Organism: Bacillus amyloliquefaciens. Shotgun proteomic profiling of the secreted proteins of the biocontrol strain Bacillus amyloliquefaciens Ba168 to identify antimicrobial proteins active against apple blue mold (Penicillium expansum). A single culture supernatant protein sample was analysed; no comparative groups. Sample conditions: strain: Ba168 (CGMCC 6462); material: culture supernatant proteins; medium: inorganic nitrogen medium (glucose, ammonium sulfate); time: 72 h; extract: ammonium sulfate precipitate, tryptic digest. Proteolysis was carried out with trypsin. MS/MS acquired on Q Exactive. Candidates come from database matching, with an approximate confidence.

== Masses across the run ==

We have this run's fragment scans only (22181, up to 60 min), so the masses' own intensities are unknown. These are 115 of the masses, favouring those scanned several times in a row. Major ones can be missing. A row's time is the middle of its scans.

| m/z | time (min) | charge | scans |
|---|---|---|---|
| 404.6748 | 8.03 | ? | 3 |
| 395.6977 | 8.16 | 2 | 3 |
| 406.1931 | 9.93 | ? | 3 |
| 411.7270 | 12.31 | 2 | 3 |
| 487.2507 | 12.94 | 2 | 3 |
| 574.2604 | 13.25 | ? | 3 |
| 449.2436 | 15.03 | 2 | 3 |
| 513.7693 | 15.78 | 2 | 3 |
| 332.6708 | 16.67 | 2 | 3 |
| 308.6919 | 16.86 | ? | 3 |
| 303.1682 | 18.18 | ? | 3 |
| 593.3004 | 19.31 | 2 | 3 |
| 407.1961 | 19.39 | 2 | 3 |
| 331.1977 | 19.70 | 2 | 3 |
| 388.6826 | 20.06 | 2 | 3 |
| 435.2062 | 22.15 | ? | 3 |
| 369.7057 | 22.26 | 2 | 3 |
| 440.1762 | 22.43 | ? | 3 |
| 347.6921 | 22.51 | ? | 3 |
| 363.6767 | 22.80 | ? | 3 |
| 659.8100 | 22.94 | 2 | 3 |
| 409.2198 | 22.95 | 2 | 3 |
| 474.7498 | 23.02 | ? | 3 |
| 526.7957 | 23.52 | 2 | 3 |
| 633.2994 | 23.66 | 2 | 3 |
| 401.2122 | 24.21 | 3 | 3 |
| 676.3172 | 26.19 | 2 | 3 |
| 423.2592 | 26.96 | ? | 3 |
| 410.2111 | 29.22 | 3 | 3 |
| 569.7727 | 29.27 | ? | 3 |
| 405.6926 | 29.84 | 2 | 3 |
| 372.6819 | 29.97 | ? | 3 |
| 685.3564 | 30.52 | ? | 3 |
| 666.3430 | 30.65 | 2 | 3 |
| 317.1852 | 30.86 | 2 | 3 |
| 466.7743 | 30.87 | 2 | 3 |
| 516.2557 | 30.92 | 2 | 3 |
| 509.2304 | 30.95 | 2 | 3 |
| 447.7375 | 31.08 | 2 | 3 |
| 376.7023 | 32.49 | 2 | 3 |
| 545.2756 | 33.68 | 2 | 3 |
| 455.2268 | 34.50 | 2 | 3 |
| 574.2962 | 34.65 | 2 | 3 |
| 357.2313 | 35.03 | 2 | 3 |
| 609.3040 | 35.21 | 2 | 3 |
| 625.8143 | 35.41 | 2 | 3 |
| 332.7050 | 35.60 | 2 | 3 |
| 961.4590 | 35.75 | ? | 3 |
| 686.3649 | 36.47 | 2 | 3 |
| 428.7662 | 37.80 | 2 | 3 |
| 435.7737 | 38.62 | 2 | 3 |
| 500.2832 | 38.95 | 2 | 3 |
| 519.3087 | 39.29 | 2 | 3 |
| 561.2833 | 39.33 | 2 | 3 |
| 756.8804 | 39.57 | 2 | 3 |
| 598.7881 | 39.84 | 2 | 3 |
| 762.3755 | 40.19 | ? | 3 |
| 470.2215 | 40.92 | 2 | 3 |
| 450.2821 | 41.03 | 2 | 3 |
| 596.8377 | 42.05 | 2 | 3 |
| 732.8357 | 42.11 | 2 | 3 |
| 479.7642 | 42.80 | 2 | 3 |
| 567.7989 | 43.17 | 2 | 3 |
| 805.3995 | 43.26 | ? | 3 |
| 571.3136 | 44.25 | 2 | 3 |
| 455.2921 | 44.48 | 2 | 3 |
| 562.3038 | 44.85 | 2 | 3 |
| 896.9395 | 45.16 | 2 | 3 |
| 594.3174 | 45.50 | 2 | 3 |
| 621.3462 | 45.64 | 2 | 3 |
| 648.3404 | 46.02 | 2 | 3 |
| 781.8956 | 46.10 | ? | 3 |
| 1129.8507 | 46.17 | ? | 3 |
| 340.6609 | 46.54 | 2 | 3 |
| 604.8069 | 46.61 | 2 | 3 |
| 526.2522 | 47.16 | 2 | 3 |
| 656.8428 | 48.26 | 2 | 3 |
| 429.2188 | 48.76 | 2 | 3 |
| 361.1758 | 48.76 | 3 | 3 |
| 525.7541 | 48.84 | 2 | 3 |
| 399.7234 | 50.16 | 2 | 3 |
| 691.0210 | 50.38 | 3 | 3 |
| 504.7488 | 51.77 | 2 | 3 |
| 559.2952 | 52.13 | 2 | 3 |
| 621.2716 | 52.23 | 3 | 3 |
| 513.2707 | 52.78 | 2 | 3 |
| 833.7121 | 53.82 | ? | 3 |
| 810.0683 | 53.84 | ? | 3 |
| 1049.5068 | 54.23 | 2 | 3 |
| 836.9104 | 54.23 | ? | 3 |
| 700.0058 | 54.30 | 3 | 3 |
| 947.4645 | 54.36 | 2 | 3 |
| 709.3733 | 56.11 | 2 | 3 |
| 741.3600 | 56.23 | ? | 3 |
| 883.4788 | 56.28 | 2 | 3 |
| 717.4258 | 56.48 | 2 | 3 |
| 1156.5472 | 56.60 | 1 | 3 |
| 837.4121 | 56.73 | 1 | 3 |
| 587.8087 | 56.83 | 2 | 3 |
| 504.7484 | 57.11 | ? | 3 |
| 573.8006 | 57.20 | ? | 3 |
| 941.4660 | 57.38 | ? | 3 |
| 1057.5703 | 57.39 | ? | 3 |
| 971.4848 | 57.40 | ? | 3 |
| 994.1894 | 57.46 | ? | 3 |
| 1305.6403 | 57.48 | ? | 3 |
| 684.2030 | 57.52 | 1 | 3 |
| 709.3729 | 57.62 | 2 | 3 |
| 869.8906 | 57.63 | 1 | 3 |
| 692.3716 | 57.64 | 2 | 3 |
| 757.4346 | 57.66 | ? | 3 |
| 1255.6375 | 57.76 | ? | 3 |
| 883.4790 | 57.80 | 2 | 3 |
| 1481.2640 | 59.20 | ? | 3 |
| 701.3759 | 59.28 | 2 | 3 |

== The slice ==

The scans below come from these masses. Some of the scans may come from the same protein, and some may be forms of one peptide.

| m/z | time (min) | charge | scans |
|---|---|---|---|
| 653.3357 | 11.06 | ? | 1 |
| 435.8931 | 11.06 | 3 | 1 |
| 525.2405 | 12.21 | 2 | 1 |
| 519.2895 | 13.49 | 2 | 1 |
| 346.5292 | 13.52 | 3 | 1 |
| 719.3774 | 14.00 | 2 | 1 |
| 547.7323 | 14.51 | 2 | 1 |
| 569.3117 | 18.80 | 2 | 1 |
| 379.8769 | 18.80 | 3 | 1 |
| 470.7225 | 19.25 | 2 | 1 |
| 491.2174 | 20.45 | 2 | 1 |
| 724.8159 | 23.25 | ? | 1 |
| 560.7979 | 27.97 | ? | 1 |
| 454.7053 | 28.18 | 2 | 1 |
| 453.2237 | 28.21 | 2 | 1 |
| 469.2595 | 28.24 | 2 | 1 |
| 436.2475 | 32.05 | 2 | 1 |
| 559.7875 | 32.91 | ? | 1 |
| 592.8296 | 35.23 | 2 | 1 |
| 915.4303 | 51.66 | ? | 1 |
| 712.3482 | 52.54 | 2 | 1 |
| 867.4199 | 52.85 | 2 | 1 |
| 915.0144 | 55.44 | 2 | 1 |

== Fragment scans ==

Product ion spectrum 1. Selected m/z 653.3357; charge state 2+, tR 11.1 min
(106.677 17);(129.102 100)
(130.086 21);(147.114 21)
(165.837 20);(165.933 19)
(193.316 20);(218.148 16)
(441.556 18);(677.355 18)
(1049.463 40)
Best hit: KKQEDASETAAK (probable)
Interpreted peaks:
mz,ion
129.10,y(1)-H2O
130.09,y(1)-NH3
147.11,y(1)
218.15,y(2)
677.36,y(7)
1049.46,y(10)

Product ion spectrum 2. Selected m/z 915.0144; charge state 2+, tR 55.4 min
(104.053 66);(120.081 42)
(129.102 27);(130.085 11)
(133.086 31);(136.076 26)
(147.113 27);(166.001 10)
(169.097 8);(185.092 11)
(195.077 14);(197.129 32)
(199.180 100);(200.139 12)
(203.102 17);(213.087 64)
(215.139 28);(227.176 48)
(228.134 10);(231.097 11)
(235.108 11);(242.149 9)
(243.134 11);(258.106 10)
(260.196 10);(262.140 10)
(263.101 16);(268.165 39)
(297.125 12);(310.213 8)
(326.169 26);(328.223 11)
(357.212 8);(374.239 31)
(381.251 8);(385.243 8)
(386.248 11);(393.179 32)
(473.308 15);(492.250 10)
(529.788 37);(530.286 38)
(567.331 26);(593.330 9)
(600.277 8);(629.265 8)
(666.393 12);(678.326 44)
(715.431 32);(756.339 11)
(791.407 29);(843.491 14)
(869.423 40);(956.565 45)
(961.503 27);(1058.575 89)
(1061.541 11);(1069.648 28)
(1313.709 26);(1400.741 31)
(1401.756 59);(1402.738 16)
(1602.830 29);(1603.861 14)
Best hit: IITTSDEILQELVNLK (confident)
Interpreted peaks:
mz,ion
129.10,y(1)-H2O
130.09,y(1)-NH3
147.11,y(1)
199.18,a(2)
227.18,b(2)
260.20,y(2)
310.21,b(3)-H2O
328.22,b(3)
357.21,y(3)-NH3
374.24,y(3)
473.31,y(4)
715.43,y(6)
843.49,y(7)
956.57,y(8)
1069.65,y(9)
1313.71,y(11)
1400.74,y(12)
1602.83,y(14)

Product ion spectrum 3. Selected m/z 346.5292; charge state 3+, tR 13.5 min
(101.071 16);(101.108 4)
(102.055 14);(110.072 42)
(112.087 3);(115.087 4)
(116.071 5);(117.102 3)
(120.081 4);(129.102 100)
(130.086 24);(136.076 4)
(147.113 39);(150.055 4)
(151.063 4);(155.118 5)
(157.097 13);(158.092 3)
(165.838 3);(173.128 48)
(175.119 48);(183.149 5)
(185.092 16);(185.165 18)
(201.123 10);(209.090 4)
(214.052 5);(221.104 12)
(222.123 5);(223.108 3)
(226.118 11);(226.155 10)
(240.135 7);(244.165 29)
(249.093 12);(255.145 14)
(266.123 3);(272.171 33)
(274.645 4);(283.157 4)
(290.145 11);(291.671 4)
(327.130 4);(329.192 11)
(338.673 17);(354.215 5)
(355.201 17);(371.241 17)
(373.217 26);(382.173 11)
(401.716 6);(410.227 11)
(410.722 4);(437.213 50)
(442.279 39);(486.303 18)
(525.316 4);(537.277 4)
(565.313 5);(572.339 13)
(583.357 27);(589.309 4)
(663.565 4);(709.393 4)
Best hit: TVQHTVQPK (confident)
Interpreted peaks:
mz,ion
101.07,imm. Q
101.11,imm. K
110.07,imm. H
129.10,y(1)-H2O
130.09,y(1)-NH3
147.11,y(1)
173.13,a(2)
201.12,b(2)
226.16,y(2)-H2O
244.17,y(2)
354.22,y(3)-H2O
355.20,y(6)++
410.23,y(7)-H2O++
410.72,y(7)-NH3++
572.34,y(5)
709.39,y(6)

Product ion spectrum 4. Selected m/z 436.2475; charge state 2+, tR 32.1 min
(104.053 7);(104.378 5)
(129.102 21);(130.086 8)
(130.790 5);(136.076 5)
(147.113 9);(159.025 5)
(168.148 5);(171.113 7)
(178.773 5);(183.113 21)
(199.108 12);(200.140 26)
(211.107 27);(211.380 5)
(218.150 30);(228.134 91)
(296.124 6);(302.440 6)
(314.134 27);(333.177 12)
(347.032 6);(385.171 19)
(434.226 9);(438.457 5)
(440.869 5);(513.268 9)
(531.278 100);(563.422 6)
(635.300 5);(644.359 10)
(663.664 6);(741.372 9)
Best hit: INIPTDAK (confident)
Interpreted peaks:
mz,ion
129.10,y(1)-H2O
130.09,y(1)-NH3
147.11,y(1)
171.11,internal PT-CO
199.11,internal PT
200.14,a(2)
211.11,b(2)-NH3
218.15,y(2)
228.13,b(2)
296.12,internal PTD-H2O
314.13,internal PTD
333.18,y(3)
385.17,internal PTDA
434.23,y(4)
513.27,y(5)-H2O
531.28,y(5)
644.36,y(6)
741.37,y(7)-NH3

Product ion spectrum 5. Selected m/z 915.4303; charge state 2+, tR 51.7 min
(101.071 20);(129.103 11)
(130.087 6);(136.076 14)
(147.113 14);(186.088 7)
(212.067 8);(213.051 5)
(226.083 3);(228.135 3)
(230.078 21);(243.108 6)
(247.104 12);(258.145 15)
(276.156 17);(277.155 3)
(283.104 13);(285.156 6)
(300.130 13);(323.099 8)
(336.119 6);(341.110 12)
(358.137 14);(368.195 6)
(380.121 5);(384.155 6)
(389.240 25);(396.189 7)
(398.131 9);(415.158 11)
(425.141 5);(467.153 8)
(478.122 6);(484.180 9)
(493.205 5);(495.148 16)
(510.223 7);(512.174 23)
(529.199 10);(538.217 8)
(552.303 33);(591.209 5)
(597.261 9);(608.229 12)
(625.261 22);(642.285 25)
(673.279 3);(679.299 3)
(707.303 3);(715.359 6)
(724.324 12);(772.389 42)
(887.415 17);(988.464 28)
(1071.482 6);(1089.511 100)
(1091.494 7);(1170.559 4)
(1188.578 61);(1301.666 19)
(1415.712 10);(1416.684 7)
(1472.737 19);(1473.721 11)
Best hit: DNQGNLVTTDGYYLEK (confident)
Interpreted peaks:
mz,ion
101.07,imm. Q
129.10,y(1)-H2O
130.09,y(1)-NH3
136.08,imm. Y
147.11,y(1)
186.09,internal QG
212.07,b(2)-H2O
213.05,b(2)-NH3
228.14,internal NL
230.08,b(2)
243.11,internal NQ
258.15,y(2)-H2O
276.16,y(2)
277.16,internal YL
285.16,internal GNL
300.13,internal NQG
336.12,internal DGY
341.11,b(3)-NH3
358.14,b(3)
384.16,internal GYY
389.24,y(3)
398.13,b(4)-NH3
415.16,b(4)
512.17,b(5)-NH3
529.20,b(5)
552.30,y(4)
625.26,b(6)-NH3
642.29,b(6)
724.32,b(7)-NH3
772.39,y(6)
887.42,y(7)
988.46,y(8)
1089.51,y(9)
1170.56,y(10)-H2O
1188.58,y(10)
1301.67,y(11)
1415.71,y(12)
1472.74,y(13)

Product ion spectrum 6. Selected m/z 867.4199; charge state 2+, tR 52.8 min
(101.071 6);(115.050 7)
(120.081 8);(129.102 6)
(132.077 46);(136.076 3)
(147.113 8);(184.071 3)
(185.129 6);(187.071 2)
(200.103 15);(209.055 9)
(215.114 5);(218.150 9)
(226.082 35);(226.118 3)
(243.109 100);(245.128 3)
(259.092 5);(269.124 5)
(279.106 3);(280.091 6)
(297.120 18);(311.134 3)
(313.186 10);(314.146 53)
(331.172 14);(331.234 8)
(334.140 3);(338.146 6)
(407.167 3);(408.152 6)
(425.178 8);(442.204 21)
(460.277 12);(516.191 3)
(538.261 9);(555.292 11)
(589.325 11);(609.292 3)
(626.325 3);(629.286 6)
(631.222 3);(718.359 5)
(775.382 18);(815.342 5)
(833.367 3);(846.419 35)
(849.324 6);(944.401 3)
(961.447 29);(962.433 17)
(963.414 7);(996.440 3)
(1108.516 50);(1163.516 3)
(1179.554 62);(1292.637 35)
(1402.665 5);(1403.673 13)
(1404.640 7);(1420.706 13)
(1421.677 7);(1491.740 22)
Best hit: NQAQLAFDAGEEELAK (confident)
Interpreted peaks:
mz,ion
101.07,imm. Q
120.08,imm. F
129.10,y(1)-H2O
147.11,y(1)
185.13,internal LA
187.07,internal DA
200.10,internal QA
215.11,a(2)
218.15,y(2)
226.08,b(2)-NH3
243.11,b(2)
259.09,internal EE
297.12,b(3)-NH3
313.19,internal AQL
314.15,b(3)
331.23,y(3)
334.14,internal AFD
425.18,b(4)-NH3
442.20,b(4)
460.28,y(4)
538.26,b(5)-NH3
555.29,b(5)
589.33,y(5)
626.33,b(6)
718.36,y(6)
775.38,y(7)
846.42,y(8)
961.45,y(9)
1108.52,y(10)
1179.55,y(11)
1292.64,y(12)
1403.67,y(13)-NH3
1420.71,y(13)
1491.74,y(14)

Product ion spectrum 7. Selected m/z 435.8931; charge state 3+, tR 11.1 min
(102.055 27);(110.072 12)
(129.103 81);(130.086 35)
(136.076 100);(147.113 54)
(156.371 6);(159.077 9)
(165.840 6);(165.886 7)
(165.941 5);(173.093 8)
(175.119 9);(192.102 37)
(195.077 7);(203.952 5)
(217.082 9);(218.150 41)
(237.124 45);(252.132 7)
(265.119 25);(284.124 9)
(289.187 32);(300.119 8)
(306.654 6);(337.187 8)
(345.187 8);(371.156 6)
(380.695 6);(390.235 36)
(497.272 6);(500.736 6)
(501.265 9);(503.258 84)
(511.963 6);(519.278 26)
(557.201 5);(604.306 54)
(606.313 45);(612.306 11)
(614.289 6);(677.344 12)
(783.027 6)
Same neutral mass as scan 1, in a different charge state and at about the same time. Recurring here: that scan's y(1), y(2) and y(7).
Best hit: KKQEDASETAAK (confident)
Interpreted peaks:
mz,ion
102.06,imm. E
129.10,b(2)++
130.09,y(1)-NH3
147.11,y(1)
159.08,internal AS
173.09,internal TA
217.08,internal SE
218.15,y(2)
289.19,y(3)
306.65,b(5)-NH3++
390.24,y(4)
497.27,b(4)-NH3
500.74,b(9)-NH3++
501.27,y(5)-H2O
519.28,y(5)
606.31,y(6)
612.31,b(5)-NH3
677.34,y(7)

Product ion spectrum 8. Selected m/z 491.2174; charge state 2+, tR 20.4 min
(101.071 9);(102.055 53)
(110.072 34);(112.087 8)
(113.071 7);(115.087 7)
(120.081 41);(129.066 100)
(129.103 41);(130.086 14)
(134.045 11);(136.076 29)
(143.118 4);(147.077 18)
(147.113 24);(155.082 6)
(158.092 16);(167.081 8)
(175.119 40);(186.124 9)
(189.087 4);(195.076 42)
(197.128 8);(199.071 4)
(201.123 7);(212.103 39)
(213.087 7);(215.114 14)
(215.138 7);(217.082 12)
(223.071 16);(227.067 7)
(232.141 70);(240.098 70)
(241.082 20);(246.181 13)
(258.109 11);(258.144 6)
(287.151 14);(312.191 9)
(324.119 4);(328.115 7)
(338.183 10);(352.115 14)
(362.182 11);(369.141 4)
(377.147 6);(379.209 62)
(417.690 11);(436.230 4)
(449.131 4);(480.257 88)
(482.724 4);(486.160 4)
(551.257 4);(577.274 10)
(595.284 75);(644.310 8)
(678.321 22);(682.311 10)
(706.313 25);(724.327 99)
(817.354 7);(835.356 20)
Best hit: EQEDTFGR (confident)
Interpreted peaks:
mz,ion
101.07,imm. Q
102.06,a(1)
112.09,imm. R-NH3
120.08,imm. F
158.09,y(1)-NH3
175.12,y(1)
189.09,internal DT-CO
199.07,internal DT-H2O
215.11,y(2)-NH3
217.08,internal DT
232.14,y(2)
240.10,b(2)-H2O
241.08,b(2)-NH3
258.11,b(2)
362.18,y(3)-NH3
369.14,b(3)-H2O
379.21,y(3)
417.69,y(7)-H2O++
480.26,y(4)
577.27,y(5)-H2O
595.28,y(5)
706.31,y(6)-H2O
724.33,y(6)
835.36,y(7)-NH3

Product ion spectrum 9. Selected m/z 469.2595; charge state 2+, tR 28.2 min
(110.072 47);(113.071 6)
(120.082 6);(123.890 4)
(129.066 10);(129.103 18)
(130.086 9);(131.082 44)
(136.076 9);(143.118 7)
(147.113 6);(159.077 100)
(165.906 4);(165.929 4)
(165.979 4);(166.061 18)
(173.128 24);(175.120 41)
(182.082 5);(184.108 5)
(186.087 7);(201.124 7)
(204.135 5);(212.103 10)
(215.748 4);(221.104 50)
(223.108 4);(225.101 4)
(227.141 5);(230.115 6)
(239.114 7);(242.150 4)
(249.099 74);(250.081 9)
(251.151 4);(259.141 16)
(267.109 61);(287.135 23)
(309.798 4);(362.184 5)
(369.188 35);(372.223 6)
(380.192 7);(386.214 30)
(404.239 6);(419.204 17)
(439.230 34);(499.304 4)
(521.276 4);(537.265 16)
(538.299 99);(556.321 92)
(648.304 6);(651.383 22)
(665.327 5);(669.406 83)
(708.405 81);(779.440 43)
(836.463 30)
Best hit: TGAGIVYTR (confident)
Interpreted peaks:
mz,ion
129.07,internal GA
131.08,a(2)
136.08,imm. Y
159.08,b(2)
175.12,y(1)
186.09,internal GAG
212.10,b(3)-H2O
230.12,b(3)
242.15,internal AGI
259.14,y(2)-NH3
287.14,b(4)
439.23,y(3)
521.28,y(4)-NH3
538.30,y(4)
651.38,y(5)
708.41,y(6)
779.44,y(7)
836.46,y(8)

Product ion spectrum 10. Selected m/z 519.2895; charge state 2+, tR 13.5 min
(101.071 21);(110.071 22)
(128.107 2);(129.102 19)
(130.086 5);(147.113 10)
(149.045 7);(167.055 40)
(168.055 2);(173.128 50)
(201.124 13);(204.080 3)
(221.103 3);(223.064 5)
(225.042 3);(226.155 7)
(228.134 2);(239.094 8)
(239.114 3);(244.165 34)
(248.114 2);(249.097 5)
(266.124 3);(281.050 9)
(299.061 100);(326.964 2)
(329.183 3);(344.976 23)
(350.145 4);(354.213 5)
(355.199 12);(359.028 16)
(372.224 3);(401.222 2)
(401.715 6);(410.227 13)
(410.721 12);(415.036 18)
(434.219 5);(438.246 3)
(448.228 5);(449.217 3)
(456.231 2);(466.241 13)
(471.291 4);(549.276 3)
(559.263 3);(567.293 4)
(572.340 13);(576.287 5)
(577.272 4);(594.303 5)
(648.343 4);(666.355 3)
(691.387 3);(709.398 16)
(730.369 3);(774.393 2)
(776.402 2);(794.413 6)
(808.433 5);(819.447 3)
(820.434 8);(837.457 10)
Same neutral mass as scan 3, in a different charge state and at about the same time. Shared peaks include that scan's b(2), y(1), y(2), y(5), y(6) and y(6)++.
Best hit: TVQHTVQPK (confident)
Interpreted peaks:
mz,ion
101.07,imm. Q
110.07,imm. H
129.10,y(1)-H2O
130.09,y(1)-NH3
147.11,y(1)
173.13,a(2)
201.12,b(2)
221.10,internal HT-H2O
226.16,y(2)-H2O
228.13,internal VQ
239.11,internal HT
244.17,y(2)
266.12,internal QH
329.18,b(3)
354.21,y(3)-H2O
355.20,y(6)++
372.22,y(3)
410.23,y(7)-H2O++
410.72,y(7)-NH3++
438.25,a(4)
448.23,b(4)-H2O
449.22,b(4)-NH3
466.24,b(4)
471.29,y(4)
549.28,b(5)-H2O
567.29,b(5)
572.34,y(5)
648.34,b(6)-H2O
666.36,b(6)
691.39,y(6)-H2O
709.40,y(6)
776.40,b(7)-H2O
794.41,b(7)
819.45,y(7)-H2O
820.43,y(7)-NH3
837.46,y(7)

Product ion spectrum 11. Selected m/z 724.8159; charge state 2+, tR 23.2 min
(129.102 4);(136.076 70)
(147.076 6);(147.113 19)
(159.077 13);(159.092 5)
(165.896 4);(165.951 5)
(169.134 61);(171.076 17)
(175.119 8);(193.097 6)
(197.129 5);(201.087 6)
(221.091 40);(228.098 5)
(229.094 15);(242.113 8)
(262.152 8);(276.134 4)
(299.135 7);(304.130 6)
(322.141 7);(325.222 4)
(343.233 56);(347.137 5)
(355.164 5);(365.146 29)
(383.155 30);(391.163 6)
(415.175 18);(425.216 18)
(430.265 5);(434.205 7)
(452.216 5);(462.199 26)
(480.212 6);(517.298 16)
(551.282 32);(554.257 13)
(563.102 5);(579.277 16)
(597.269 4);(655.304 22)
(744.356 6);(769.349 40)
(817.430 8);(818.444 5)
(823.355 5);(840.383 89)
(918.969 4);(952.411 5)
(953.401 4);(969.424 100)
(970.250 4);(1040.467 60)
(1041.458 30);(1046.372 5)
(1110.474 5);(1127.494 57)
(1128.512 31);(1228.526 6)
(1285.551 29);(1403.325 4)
Best hit: YGTSAEANTEYSR (confident)
Interpreted peaks:
mz,ion
136.08,imm. Y
159.08,internal GT
175.12,y(1)
193.10,a(2)
201.09,internal AE
221.09,b(2)
262.15,y(2)
304.13,b(3)-H2O
322.14,b(3)
391.16,b(4)-H2O
425.22,y(3)
452.22,a(5)
462.20,b(5)-H2O
480.21,b(5)
554.26,y(4)
655.30,y(5)
769.35,y(6)
823.36,y(7)-NH3
840.38,y(7)
952.41,y(8)-NH3
969.42,y(8)
1040.47,y(9)
1110.47,y(10)-NH3
1127.49,y(10)
1228.53,y(11)
1285.55,y(12)

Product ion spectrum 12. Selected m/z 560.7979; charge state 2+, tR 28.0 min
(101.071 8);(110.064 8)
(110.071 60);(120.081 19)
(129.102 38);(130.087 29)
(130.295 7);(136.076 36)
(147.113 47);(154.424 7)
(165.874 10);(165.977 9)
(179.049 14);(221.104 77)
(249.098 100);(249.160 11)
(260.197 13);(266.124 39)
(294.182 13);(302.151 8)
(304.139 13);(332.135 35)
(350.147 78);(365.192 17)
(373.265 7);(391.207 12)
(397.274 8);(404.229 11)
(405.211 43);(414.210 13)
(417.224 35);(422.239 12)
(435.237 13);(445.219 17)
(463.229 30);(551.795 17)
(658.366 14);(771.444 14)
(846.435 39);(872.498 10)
Best hit: [-17.0265]-QHTIVHQFK (confident)
Interpreted peaks:
mz,ion
101.07,imm. Q
110.07,imm. H
120.08,imm. F
129.10,y(1)-H2O
130.09,y(1)-NH3
147.11,y(1)
221.10,a(2)
249.10,b(2)
266.12,internal HQ
294.18,y(2)
332.14,b(3)-H2O
350.15,b(3)
365.19,internal VHQ
404.23,y(3)-H2O
405.21,y(3)-NH3
414.21,b(7)++
422.24,y(3)
435.24,a(4)
445.22,b(4)-H2O
463.23,b(4)
551.80,precursor-H2O++
658.37,y(5)
771.44,y(6)
872.50,y(7)

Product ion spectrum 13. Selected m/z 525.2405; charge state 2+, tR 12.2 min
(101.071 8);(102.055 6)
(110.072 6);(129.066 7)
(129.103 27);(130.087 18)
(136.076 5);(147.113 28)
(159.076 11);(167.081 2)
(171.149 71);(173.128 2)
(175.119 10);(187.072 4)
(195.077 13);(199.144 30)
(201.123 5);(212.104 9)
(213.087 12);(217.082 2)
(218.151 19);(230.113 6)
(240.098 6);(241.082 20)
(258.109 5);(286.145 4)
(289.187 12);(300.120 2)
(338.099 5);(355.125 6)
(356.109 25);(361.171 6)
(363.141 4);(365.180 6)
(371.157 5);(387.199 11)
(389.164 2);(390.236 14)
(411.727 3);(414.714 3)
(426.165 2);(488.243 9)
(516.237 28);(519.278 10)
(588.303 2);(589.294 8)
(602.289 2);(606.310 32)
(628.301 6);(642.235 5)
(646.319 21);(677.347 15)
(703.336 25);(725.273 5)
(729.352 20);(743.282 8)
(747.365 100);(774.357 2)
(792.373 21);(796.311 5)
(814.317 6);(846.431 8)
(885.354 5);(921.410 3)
Relative to scan 1, the neutral mass is about 256.19 Da lighter. The peaks in common include that scan's y(1), y(2) and y(7).
Best hit: QEDASETAAK (confident)
Interpreted peaks:
mz,ion
101.07,a(1)
102.06,imm. E
129.10,y(1)-H2O
130.09,y(1)-NH3
147.11,y(1)
159.08,internal AS
187.07,internal DA
201.12,y(2)-NH3
217.08,internal SE
218.15,y(2)
230.11,a(2)
240.10,b(2)-H2O
241.08,b(2)-NH3
258.11,b(2)
289.19,y(3)
355.13,b(3)-H2O
356.11,b(3)-NH3
389.16,internal ASET
390.24,y(4)
426.17,b(4)-H2O
516.24,precursor-H2O++
519.28,y(5)
588.30,y(6)-H2O
606.31,y(6)
642.24,b(6)-H2O
677.35,y(7)
743.28,b(7)-H2O
774.36,y(8)-H2O
792.37,y(8)
814.32,b(8)-H2O
885.35,b(9)-H2O
921.41,y(9)

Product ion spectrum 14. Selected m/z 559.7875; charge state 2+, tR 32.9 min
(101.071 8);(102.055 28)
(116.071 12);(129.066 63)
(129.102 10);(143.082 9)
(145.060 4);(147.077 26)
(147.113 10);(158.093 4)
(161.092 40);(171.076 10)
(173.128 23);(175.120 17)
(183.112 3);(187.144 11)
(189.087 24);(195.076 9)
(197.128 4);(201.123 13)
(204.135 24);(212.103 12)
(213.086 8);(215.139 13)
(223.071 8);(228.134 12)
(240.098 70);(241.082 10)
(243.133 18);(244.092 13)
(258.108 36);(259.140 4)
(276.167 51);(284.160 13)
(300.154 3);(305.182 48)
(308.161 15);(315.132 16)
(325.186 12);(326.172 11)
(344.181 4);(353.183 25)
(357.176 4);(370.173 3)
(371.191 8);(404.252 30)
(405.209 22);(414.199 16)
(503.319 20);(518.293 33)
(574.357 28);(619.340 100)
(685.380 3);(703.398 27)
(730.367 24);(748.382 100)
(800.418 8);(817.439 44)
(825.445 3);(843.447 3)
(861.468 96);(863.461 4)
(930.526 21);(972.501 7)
Best hit: EQLETLETR (confident)
Interpreted peaks:
mz,ion
101.07,imm. Q
102.06,a(1)
158.09,y(1)-NH3
175.12,y(1)
187.14,internal TL-CO
197.13,internal TL-H2O
215.14,internal TL
240.10,b(2)-H2O
241.08,b(2)-NH3
243.13,internal LE
258.11,b(2)
259.14,y(2)-NH3
276.17,y(2)
326.17,internal LET-H2O
344.18,internal LET
353.18,b(3)-H2O
371.19,b(3)
405.21,y(3)
518.29,y(4)
619.34,y(5)
730.37,y(6)-H2O
748.38,y(6)
861.47,y(7)
972.50,y(8)-NH3
Likely interfering peptide: TSLNEAVVTGK (2+), giving y(1) 147.11, b(2) 189.09, y(2) 204.14, y(3) 305.18, y(4) 404.25, y(5) 503.32, y(6) 574.36, y(7) 703.40, y(8) 817.44, y(9) 930.53

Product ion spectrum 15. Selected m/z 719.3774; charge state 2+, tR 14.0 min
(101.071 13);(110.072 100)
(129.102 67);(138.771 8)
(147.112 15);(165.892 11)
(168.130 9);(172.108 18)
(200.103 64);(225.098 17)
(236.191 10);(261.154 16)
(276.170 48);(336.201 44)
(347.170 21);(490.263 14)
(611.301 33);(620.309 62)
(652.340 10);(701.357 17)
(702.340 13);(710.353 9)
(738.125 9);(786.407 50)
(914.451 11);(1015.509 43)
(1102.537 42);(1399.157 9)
Best hit: VVHSTGAPQATQNK (confident)
Interpreted peaks:
mz,ion
101.07,imm. Q
110.07,imm. H
129.10,y(1)-H2O
147.11,y(1)
172.11,internal QA-CO
200.10,internal QA
225.10,internal HS
261.15,y(2)
336.20,b(3)
490.26,y(4)
611.30,y(12)-H2O++
620.31,y(12)++
652.34,b(7)
786.41,y(7)
914.45,y(9)
1015.51,y(10)
1102.54,y(11)

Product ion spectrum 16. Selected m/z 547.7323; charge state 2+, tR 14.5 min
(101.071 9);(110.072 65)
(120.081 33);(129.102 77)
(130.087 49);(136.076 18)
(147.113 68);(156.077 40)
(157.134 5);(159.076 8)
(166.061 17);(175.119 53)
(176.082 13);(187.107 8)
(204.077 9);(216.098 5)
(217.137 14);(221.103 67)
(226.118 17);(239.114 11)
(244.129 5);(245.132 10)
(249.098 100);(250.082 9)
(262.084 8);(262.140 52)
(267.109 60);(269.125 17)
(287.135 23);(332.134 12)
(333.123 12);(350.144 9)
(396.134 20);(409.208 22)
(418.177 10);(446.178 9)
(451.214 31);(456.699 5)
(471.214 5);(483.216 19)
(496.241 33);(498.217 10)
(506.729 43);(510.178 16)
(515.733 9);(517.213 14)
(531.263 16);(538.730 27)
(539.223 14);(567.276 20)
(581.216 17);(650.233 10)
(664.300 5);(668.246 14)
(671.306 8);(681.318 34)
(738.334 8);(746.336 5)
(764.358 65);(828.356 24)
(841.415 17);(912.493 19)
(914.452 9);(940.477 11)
Best hit: EHM[+15.9949]NASFDK (confident)
Interpreted peaks:
mz,ion
110.07,imm. H
120.08,imm. F
129.10,y(1)-H2O
130.09,y(1)-NH3
147.11,y(1)
159.08,internal AS
239.11,a(2)
244.13,y(2)-H2O
249.10,b(2)-H2O
262.08,internal M[+15.9949]N
262.14,y(2)
267.11,b(2)
333.12,internal M[+15.9949]NA
350.14,b(3)-CH4SO
396.13,b(3)-H2O
409.21,y(3)
451.21,y(8)-CH4SO++
483.22,y(8)++
496.24,y(4)
510.18,b(4)-H2O
515.73,precursor-CH4SO++
538.73,precursor-H2O++
539.22,precursor-NH3++
567.28,y(5)
581.22,b(5)-H2O
664.30,y(6)-NH3
668.25,b(6)-H2O
681.32,y(6)
764.36,y(7)-CH4SO
828.36,y(7)

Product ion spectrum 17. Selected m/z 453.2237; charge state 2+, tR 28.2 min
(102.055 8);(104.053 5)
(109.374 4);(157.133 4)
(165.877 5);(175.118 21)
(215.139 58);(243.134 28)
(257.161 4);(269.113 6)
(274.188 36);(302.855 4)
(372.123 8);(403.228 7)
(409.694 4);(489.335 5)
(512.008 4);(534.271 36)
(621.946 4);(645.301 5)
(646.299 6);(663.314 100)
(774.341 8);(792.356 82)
Best hit: IEEMEVR (confident)
Interpreted peaks:
mz,ion
102.06,imm. E
104.05,imm. M
175.12,y(1)
215.14,a(2)
243.13,b(2)
257.16,y(2)-NH3
274.19,y(2)
403.23,y(3)
534.27,y(4)
645.30,y(5)-H2O
663.31,y(5)
774.34,y(6)-H2O
792.36,y(6)

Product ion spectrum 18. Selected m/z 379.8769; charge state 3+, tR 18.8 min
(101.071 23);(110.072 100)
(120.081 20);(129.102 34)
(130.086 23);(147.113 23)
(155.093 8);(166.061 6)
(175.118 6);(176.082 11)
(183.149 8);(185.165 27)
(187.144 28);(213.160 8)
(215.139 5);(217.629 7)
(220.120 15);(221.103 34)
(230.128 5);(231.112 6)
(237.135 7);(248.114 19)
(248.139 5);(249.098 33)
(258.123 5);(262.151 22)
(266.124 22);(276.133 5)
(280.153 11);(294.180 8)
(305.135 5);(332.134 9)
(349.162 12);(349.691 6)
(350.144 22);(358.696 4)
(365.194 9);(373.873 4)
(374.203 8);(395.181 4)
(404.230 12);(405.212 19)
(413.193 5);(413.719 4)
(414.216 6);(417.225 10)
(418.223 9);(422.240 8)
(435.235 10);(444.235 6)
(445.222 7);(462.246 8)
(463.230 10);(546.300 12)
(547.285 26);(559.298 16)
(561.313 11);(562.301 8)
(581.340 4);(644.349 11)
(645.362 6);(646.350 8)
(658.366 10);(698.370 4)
Relative to scan 12, this peptide measures about 17.03 Da heavier. Recurring here: scan 12's y(1), y(2), y(3) and y(5). Moved by the same mass: that scan's b(2) to 266.12.
Best hit: QHTIVHQFK (confident)
Interpreted peaks:
mz,ion
101.07,a(1)
110.07,imm. H
120.08,imm. F
129.10,y(1)-H2O
130.09,y(1)-NH3
147.11,y(1)
185.17,internal IV-CO
187.14,internal TI-CO
213.16,internal IV
215.14,internal TI
237.14,internal VH
248.11,b(2)-H2O
248.14,internal QF-CO
249.10,b(2)-NH3
266.12,b(2)
276.13,internal QF
280.15,y(4)++
294.18,y(2)
349.16,b(3)-H2O
349.69,b(6)-H2O++
350.14,b(3)-NH3
358.70,b(6)++
365.19,internal VHQ
373.87,precursor-H2O+++
374.20,precursor-NH3+++
404.23,y(3)-H2O
405.21,y(3)-NH3
413.19,internal HQF
413.72,b(7)-H2O++
422.24,y(3)
462.25,b(4)-H2O
463.23,b(4)-NH3
559.30,y(4)
561.31,b(5)-H2O
562.30,b(5)-NH3
658.37,y(5)
698.37,b(6)-H2O

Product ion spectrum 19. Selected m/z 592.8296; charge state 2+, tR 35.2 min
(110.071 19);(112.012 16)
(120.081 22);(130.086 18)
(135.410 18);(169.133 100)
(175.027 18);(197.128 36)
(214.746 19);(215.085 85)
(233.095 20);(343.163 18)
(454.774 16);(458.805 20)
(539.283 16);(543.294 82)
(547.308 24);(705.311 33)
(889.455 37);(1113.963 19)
Best hit: VPVDQVVETAK (confident)
Interpreted peaks:
mz,ion
130.09,y(1)-NH3
169.13,a(2)
197.13,b(2)
343.16,internal VDQ
539.28,b(5)
543.29,y(10)++
547.31,y(5)
889.46,y(8)

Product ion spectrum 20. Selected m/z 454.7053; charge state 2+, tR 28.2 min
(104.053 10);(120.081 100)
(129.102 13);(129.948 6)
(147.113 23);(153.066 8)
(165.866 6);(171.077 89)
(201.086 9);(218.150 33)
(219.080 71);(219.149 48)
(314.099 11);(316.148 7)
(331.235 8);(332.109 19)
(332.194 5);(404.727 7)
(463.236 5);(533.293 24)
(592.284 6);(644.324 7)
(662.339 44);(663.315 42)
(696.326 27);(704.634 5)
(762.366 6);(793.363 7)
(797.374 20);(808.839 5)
Best hit: DMESDIAK (confident)
Interpreted peaks:
mz,ion
104.05,imm. M
129.10,y(1)-H2O
147.11,y(1)
218.15,y(2)
219.08,a(2)
314.10,internal ESD-H2O
316.15,internal SDI
331.24,y(3)
332.11,internal ESD
533.29,y(5)
644.32,y(6)-H2O
662.34,y(6)
793.36,y(7)

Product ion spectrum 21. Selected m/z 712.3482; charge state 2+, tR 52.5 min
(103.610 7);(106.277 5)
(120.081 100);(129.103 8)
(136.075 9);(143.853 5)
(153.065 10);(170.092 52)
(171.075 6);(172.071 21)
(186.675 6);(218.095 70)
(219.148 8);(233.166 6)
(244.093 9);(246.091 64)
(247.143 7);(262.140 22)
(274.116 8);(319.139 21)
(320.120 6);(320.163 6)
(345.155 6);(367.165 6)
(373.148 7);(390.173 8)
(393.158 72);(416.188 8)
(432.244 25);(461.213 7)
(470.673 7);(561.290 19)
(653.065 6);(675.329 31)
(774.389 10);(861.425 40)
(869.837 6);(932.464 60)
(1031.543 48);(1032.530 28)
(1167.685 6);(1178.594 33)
Best hit: NMFVASVNEGLDK (confident)
Interpreted peaks:
mz,ion
120.08,imm. F
129.10,y(1)-H2O
218.10,a(2)
219.15,internal FV-CO
244.09,internal NE
246.09,b(2)
247.14,internal FV
262.14,y(2)
393.16,b(3)
432.24,y(4)
561.29,y(5)
675.33,y(6)
774.39,y(7)
861.43,y(8)
932.46,y(9)
1031.54,y(10)
1178.59,y(11)

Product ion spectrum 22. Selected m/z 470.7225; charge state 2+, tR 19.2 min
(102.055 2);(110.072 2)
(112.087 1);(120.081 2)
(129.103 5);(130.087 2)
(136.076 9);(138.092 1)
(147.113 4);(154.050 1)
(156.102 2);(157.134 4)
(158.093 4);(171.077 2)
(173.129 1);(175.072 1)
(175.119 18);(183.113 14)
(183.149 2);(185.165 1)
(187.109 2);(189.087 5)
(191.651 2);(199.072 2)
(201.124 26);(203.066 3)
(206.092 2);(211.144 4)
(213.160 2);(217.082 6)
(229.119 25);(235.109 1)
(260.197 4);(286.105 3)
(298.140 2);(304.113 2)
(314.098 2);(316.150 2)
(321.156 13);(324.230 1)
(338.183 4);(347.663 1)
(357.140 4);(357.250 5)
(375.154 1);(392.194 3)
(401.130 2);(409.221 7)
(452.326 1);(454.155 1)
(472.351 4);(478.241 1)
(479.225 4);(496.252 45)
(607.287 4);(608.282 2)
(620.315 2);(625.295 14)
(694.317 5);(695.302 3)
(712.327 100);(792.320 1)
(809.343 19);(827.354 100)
Best hit: IDSESAYR (confident)
Interpreted peaks:
mz,ion
102.06,imm. E
112.09,imm. R-NH3
136.08,imm. Y
158.09,y(1)-NH3
175.07,internal DS-CO
175.12,y(1)
189.09,internal SE-CO
199.07,internal SE-H2O
201.12,a(2)
203.07,internal DS
217.08,internal SE
229.12,b(2)
235.11,internal AY
286.11,internal SES-H2O
298.14,b(3)-H2O
304.11,internal SES
316.15,b(3)
321.16,y(2)-NH3
338.18,y(2)
347.66,y(6)-H2O++
375.15,internal SESA
392.19,y(3)-NH3
409.22,y(3)
478.24,y(4)-H2O
479.23,y(4)-NH3
496.25,y(4)
607.29,y(5)-H2O
625.30,y(5)
694.32,y(6)-H2O
695.30,y(6)-NH3
712.33,y(6)
809.34,y(7)-H2O
827.35,y(7)

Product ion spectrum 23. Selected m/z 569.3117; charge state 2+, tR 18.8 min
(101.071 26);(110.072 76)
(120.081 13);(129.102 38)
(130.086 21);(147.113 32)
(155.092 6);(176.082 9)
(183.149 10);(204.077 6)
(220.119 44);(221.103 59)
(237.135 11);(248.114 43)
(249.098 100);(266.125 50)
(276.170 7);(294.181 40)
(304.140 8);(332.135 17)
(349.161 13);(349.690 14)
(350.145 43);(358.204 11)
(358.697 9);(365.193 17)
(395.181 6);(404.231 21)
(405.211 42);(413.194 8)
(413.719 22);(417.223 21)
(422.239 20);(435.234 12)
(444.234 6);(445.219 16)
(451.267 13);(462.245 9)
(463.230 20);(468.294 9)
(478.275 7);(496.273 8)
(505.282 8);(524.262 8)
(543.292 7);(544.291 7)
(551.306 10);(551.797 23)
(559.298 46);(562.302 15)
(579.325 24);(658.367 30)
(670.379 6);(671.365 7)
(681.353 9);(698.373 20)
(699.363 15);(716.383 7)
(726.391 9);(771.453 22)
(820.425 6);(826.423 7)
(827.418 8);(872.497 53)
The same neutral mass as scan 18, at another charge and at about the same time. Shared peaks include that scan's b(2), b(6)++, y(1), y(2), y(3), y(4) and y(5).
Best hit: QHTIVHQFK (confident)
Interpreted peaks:
mz,ion
101.07,a(1)
110.07,imm. H
120.08,imm. F
129.10,y(1)-H2O
130.09,y(1)-NH3
147.11,y(1)
237.14,internal VH
248.11,b(2)-H2O
249.10,b(2)-NH3
266.13,b(2)
276.17,y(2)-H2O
294.18,y(2)
349.16,b(3)-H2O
349.69,b(6)-H2O++
350.15,b(3)-NH3
358.70,b(6)++
365.19,internal VHQ
404.23,y(3)-H2O
405.21,y(3)-NH3
413.19,internal HQF
413.72,b(7)-H2O++
422.24,y(3)
451.27,internal HTIV
462.25,b(4)-H2O
463.23,b(4)-NH3
478.28,internal IVHQ
496.27,y(8)-H2O++
505.28,y(8)++
559.30,y(4)
562.30,b(5)-NH3
579.33,b(5)
658.37,y(5)
698.37,b(6)-H2O
699.36,b(6)-NH3
716.38,b(6)
771.45,y(6)
827.42,b(7)-NH3
872.50,y(7)

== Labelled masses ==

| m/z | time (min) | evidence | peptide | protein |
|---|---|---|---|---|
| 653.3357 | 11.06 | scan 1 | KKQEDASETAAK | PspA/IM30 family protein (A0AAP3YHQ4) |
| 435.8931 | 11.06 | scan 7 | KKQEDASETAAK | PspA/IM30 family protein (A0AAP3YHQ4) |
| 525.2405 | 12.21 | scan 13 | QEDASETAAK | PspA/IM30 family protein (A0AAP3YHQ4) |
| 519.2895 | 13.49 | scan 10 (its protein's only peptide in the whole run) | TVQHTVQPK | LysM domain-containing protein (A0AAP7TAX0) (rests on one peptide) |
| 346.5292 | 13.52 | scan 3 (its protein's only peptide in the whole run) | TVQHTVQPK | LysM domain-containing protein (A0AAP7TAX0) (rests on one peptide) |
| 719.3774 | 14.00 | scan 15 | VVHSTGAPQATQNK | flgG |
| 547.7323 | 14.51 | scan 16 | EHM[+15.9949]NASFDK | PspA/IM30 family protein (A0AAP3YHQ4) |
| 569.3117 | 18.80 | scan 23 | QHTIVHQFK | PspA/IM30 family protein (A0AAP3YHQ4) |
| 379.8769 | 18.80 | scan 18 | QHTIVHQFK | PspA/IM30 family protein (A0AAP3YHQ4) |
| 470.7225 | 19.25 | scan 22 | IDSESAYR | PspA/IM30 family protein (A0AAP3YHQ4) |
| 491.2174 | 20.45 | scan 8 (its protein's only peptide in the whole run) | EQEDTFGR | efeB (rests on one peptide) |
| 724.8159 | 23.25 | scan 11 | YGTSAEANTEYSR | PspA/IM30 family protein (A0AAP3YHQ4) |
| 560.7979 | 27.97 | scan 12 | [-17.0265]-QHTIVHQFK | PspA/IM30 family protein (A0AAP3YHQ4) |
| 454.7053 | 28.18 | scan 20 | DMESDIAK | PspA/IM30 family protein (A0AAP3YHQ4) |
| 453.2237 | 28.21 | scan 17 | IEEMEVR | PspA/IM30 family protein (A0AAP3YHQ4) |
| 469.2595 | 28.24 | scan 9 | TGAGIVYTR | flgG |
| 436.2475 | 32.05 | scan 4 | INIPTDAK | flgG |
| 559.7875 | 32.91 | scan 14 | EQLETLETR | PspA/IM30 family protein (A0AAP3YHQ4) |
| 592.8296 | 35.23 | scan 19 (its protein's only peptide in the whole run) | VPVDQVVETAK | P-II family nitrogen regulator (A0AAP4DHJ0) (rests on one peptide) |
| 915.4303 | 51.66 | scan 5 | DNQGNLVTTDGYYLEK | flgG |
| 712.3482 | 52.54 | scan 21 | NMFVASVNEGLDK | PspA/IM30 family protein (A0AAP3YHQ4) |
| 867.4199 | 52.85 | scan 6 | NQAQLAFDAGEEELAK | PspA/IM30 family protein (A0AAP3YHQ4) |
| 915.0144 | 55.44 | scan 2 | IITTSDEILQELVNLK | flgG |

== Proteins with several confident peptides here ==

- Scans 1, 6, 7, 11, 12, 13, 14, 16, 17, 18, 20, 21, 22 and 23: 11 peptides of PspA/IM30 family protein (PV946_17565, A0AAP3YHQ4). These scans cover residues 8-20, 34-41, 49-69, 72-87, 119-127, 149-165, 174-180 and 183-195 of its 225 residues.
- Scans 2, 4, 5, 9 and 15: 5 peptides of Flagellar basal body rod protein FlgG (flgG, A0AAP3YFW5). These scans cover residues 72-85, 100-108, 115-130, 136-143 and 242-257 of its 258 residues.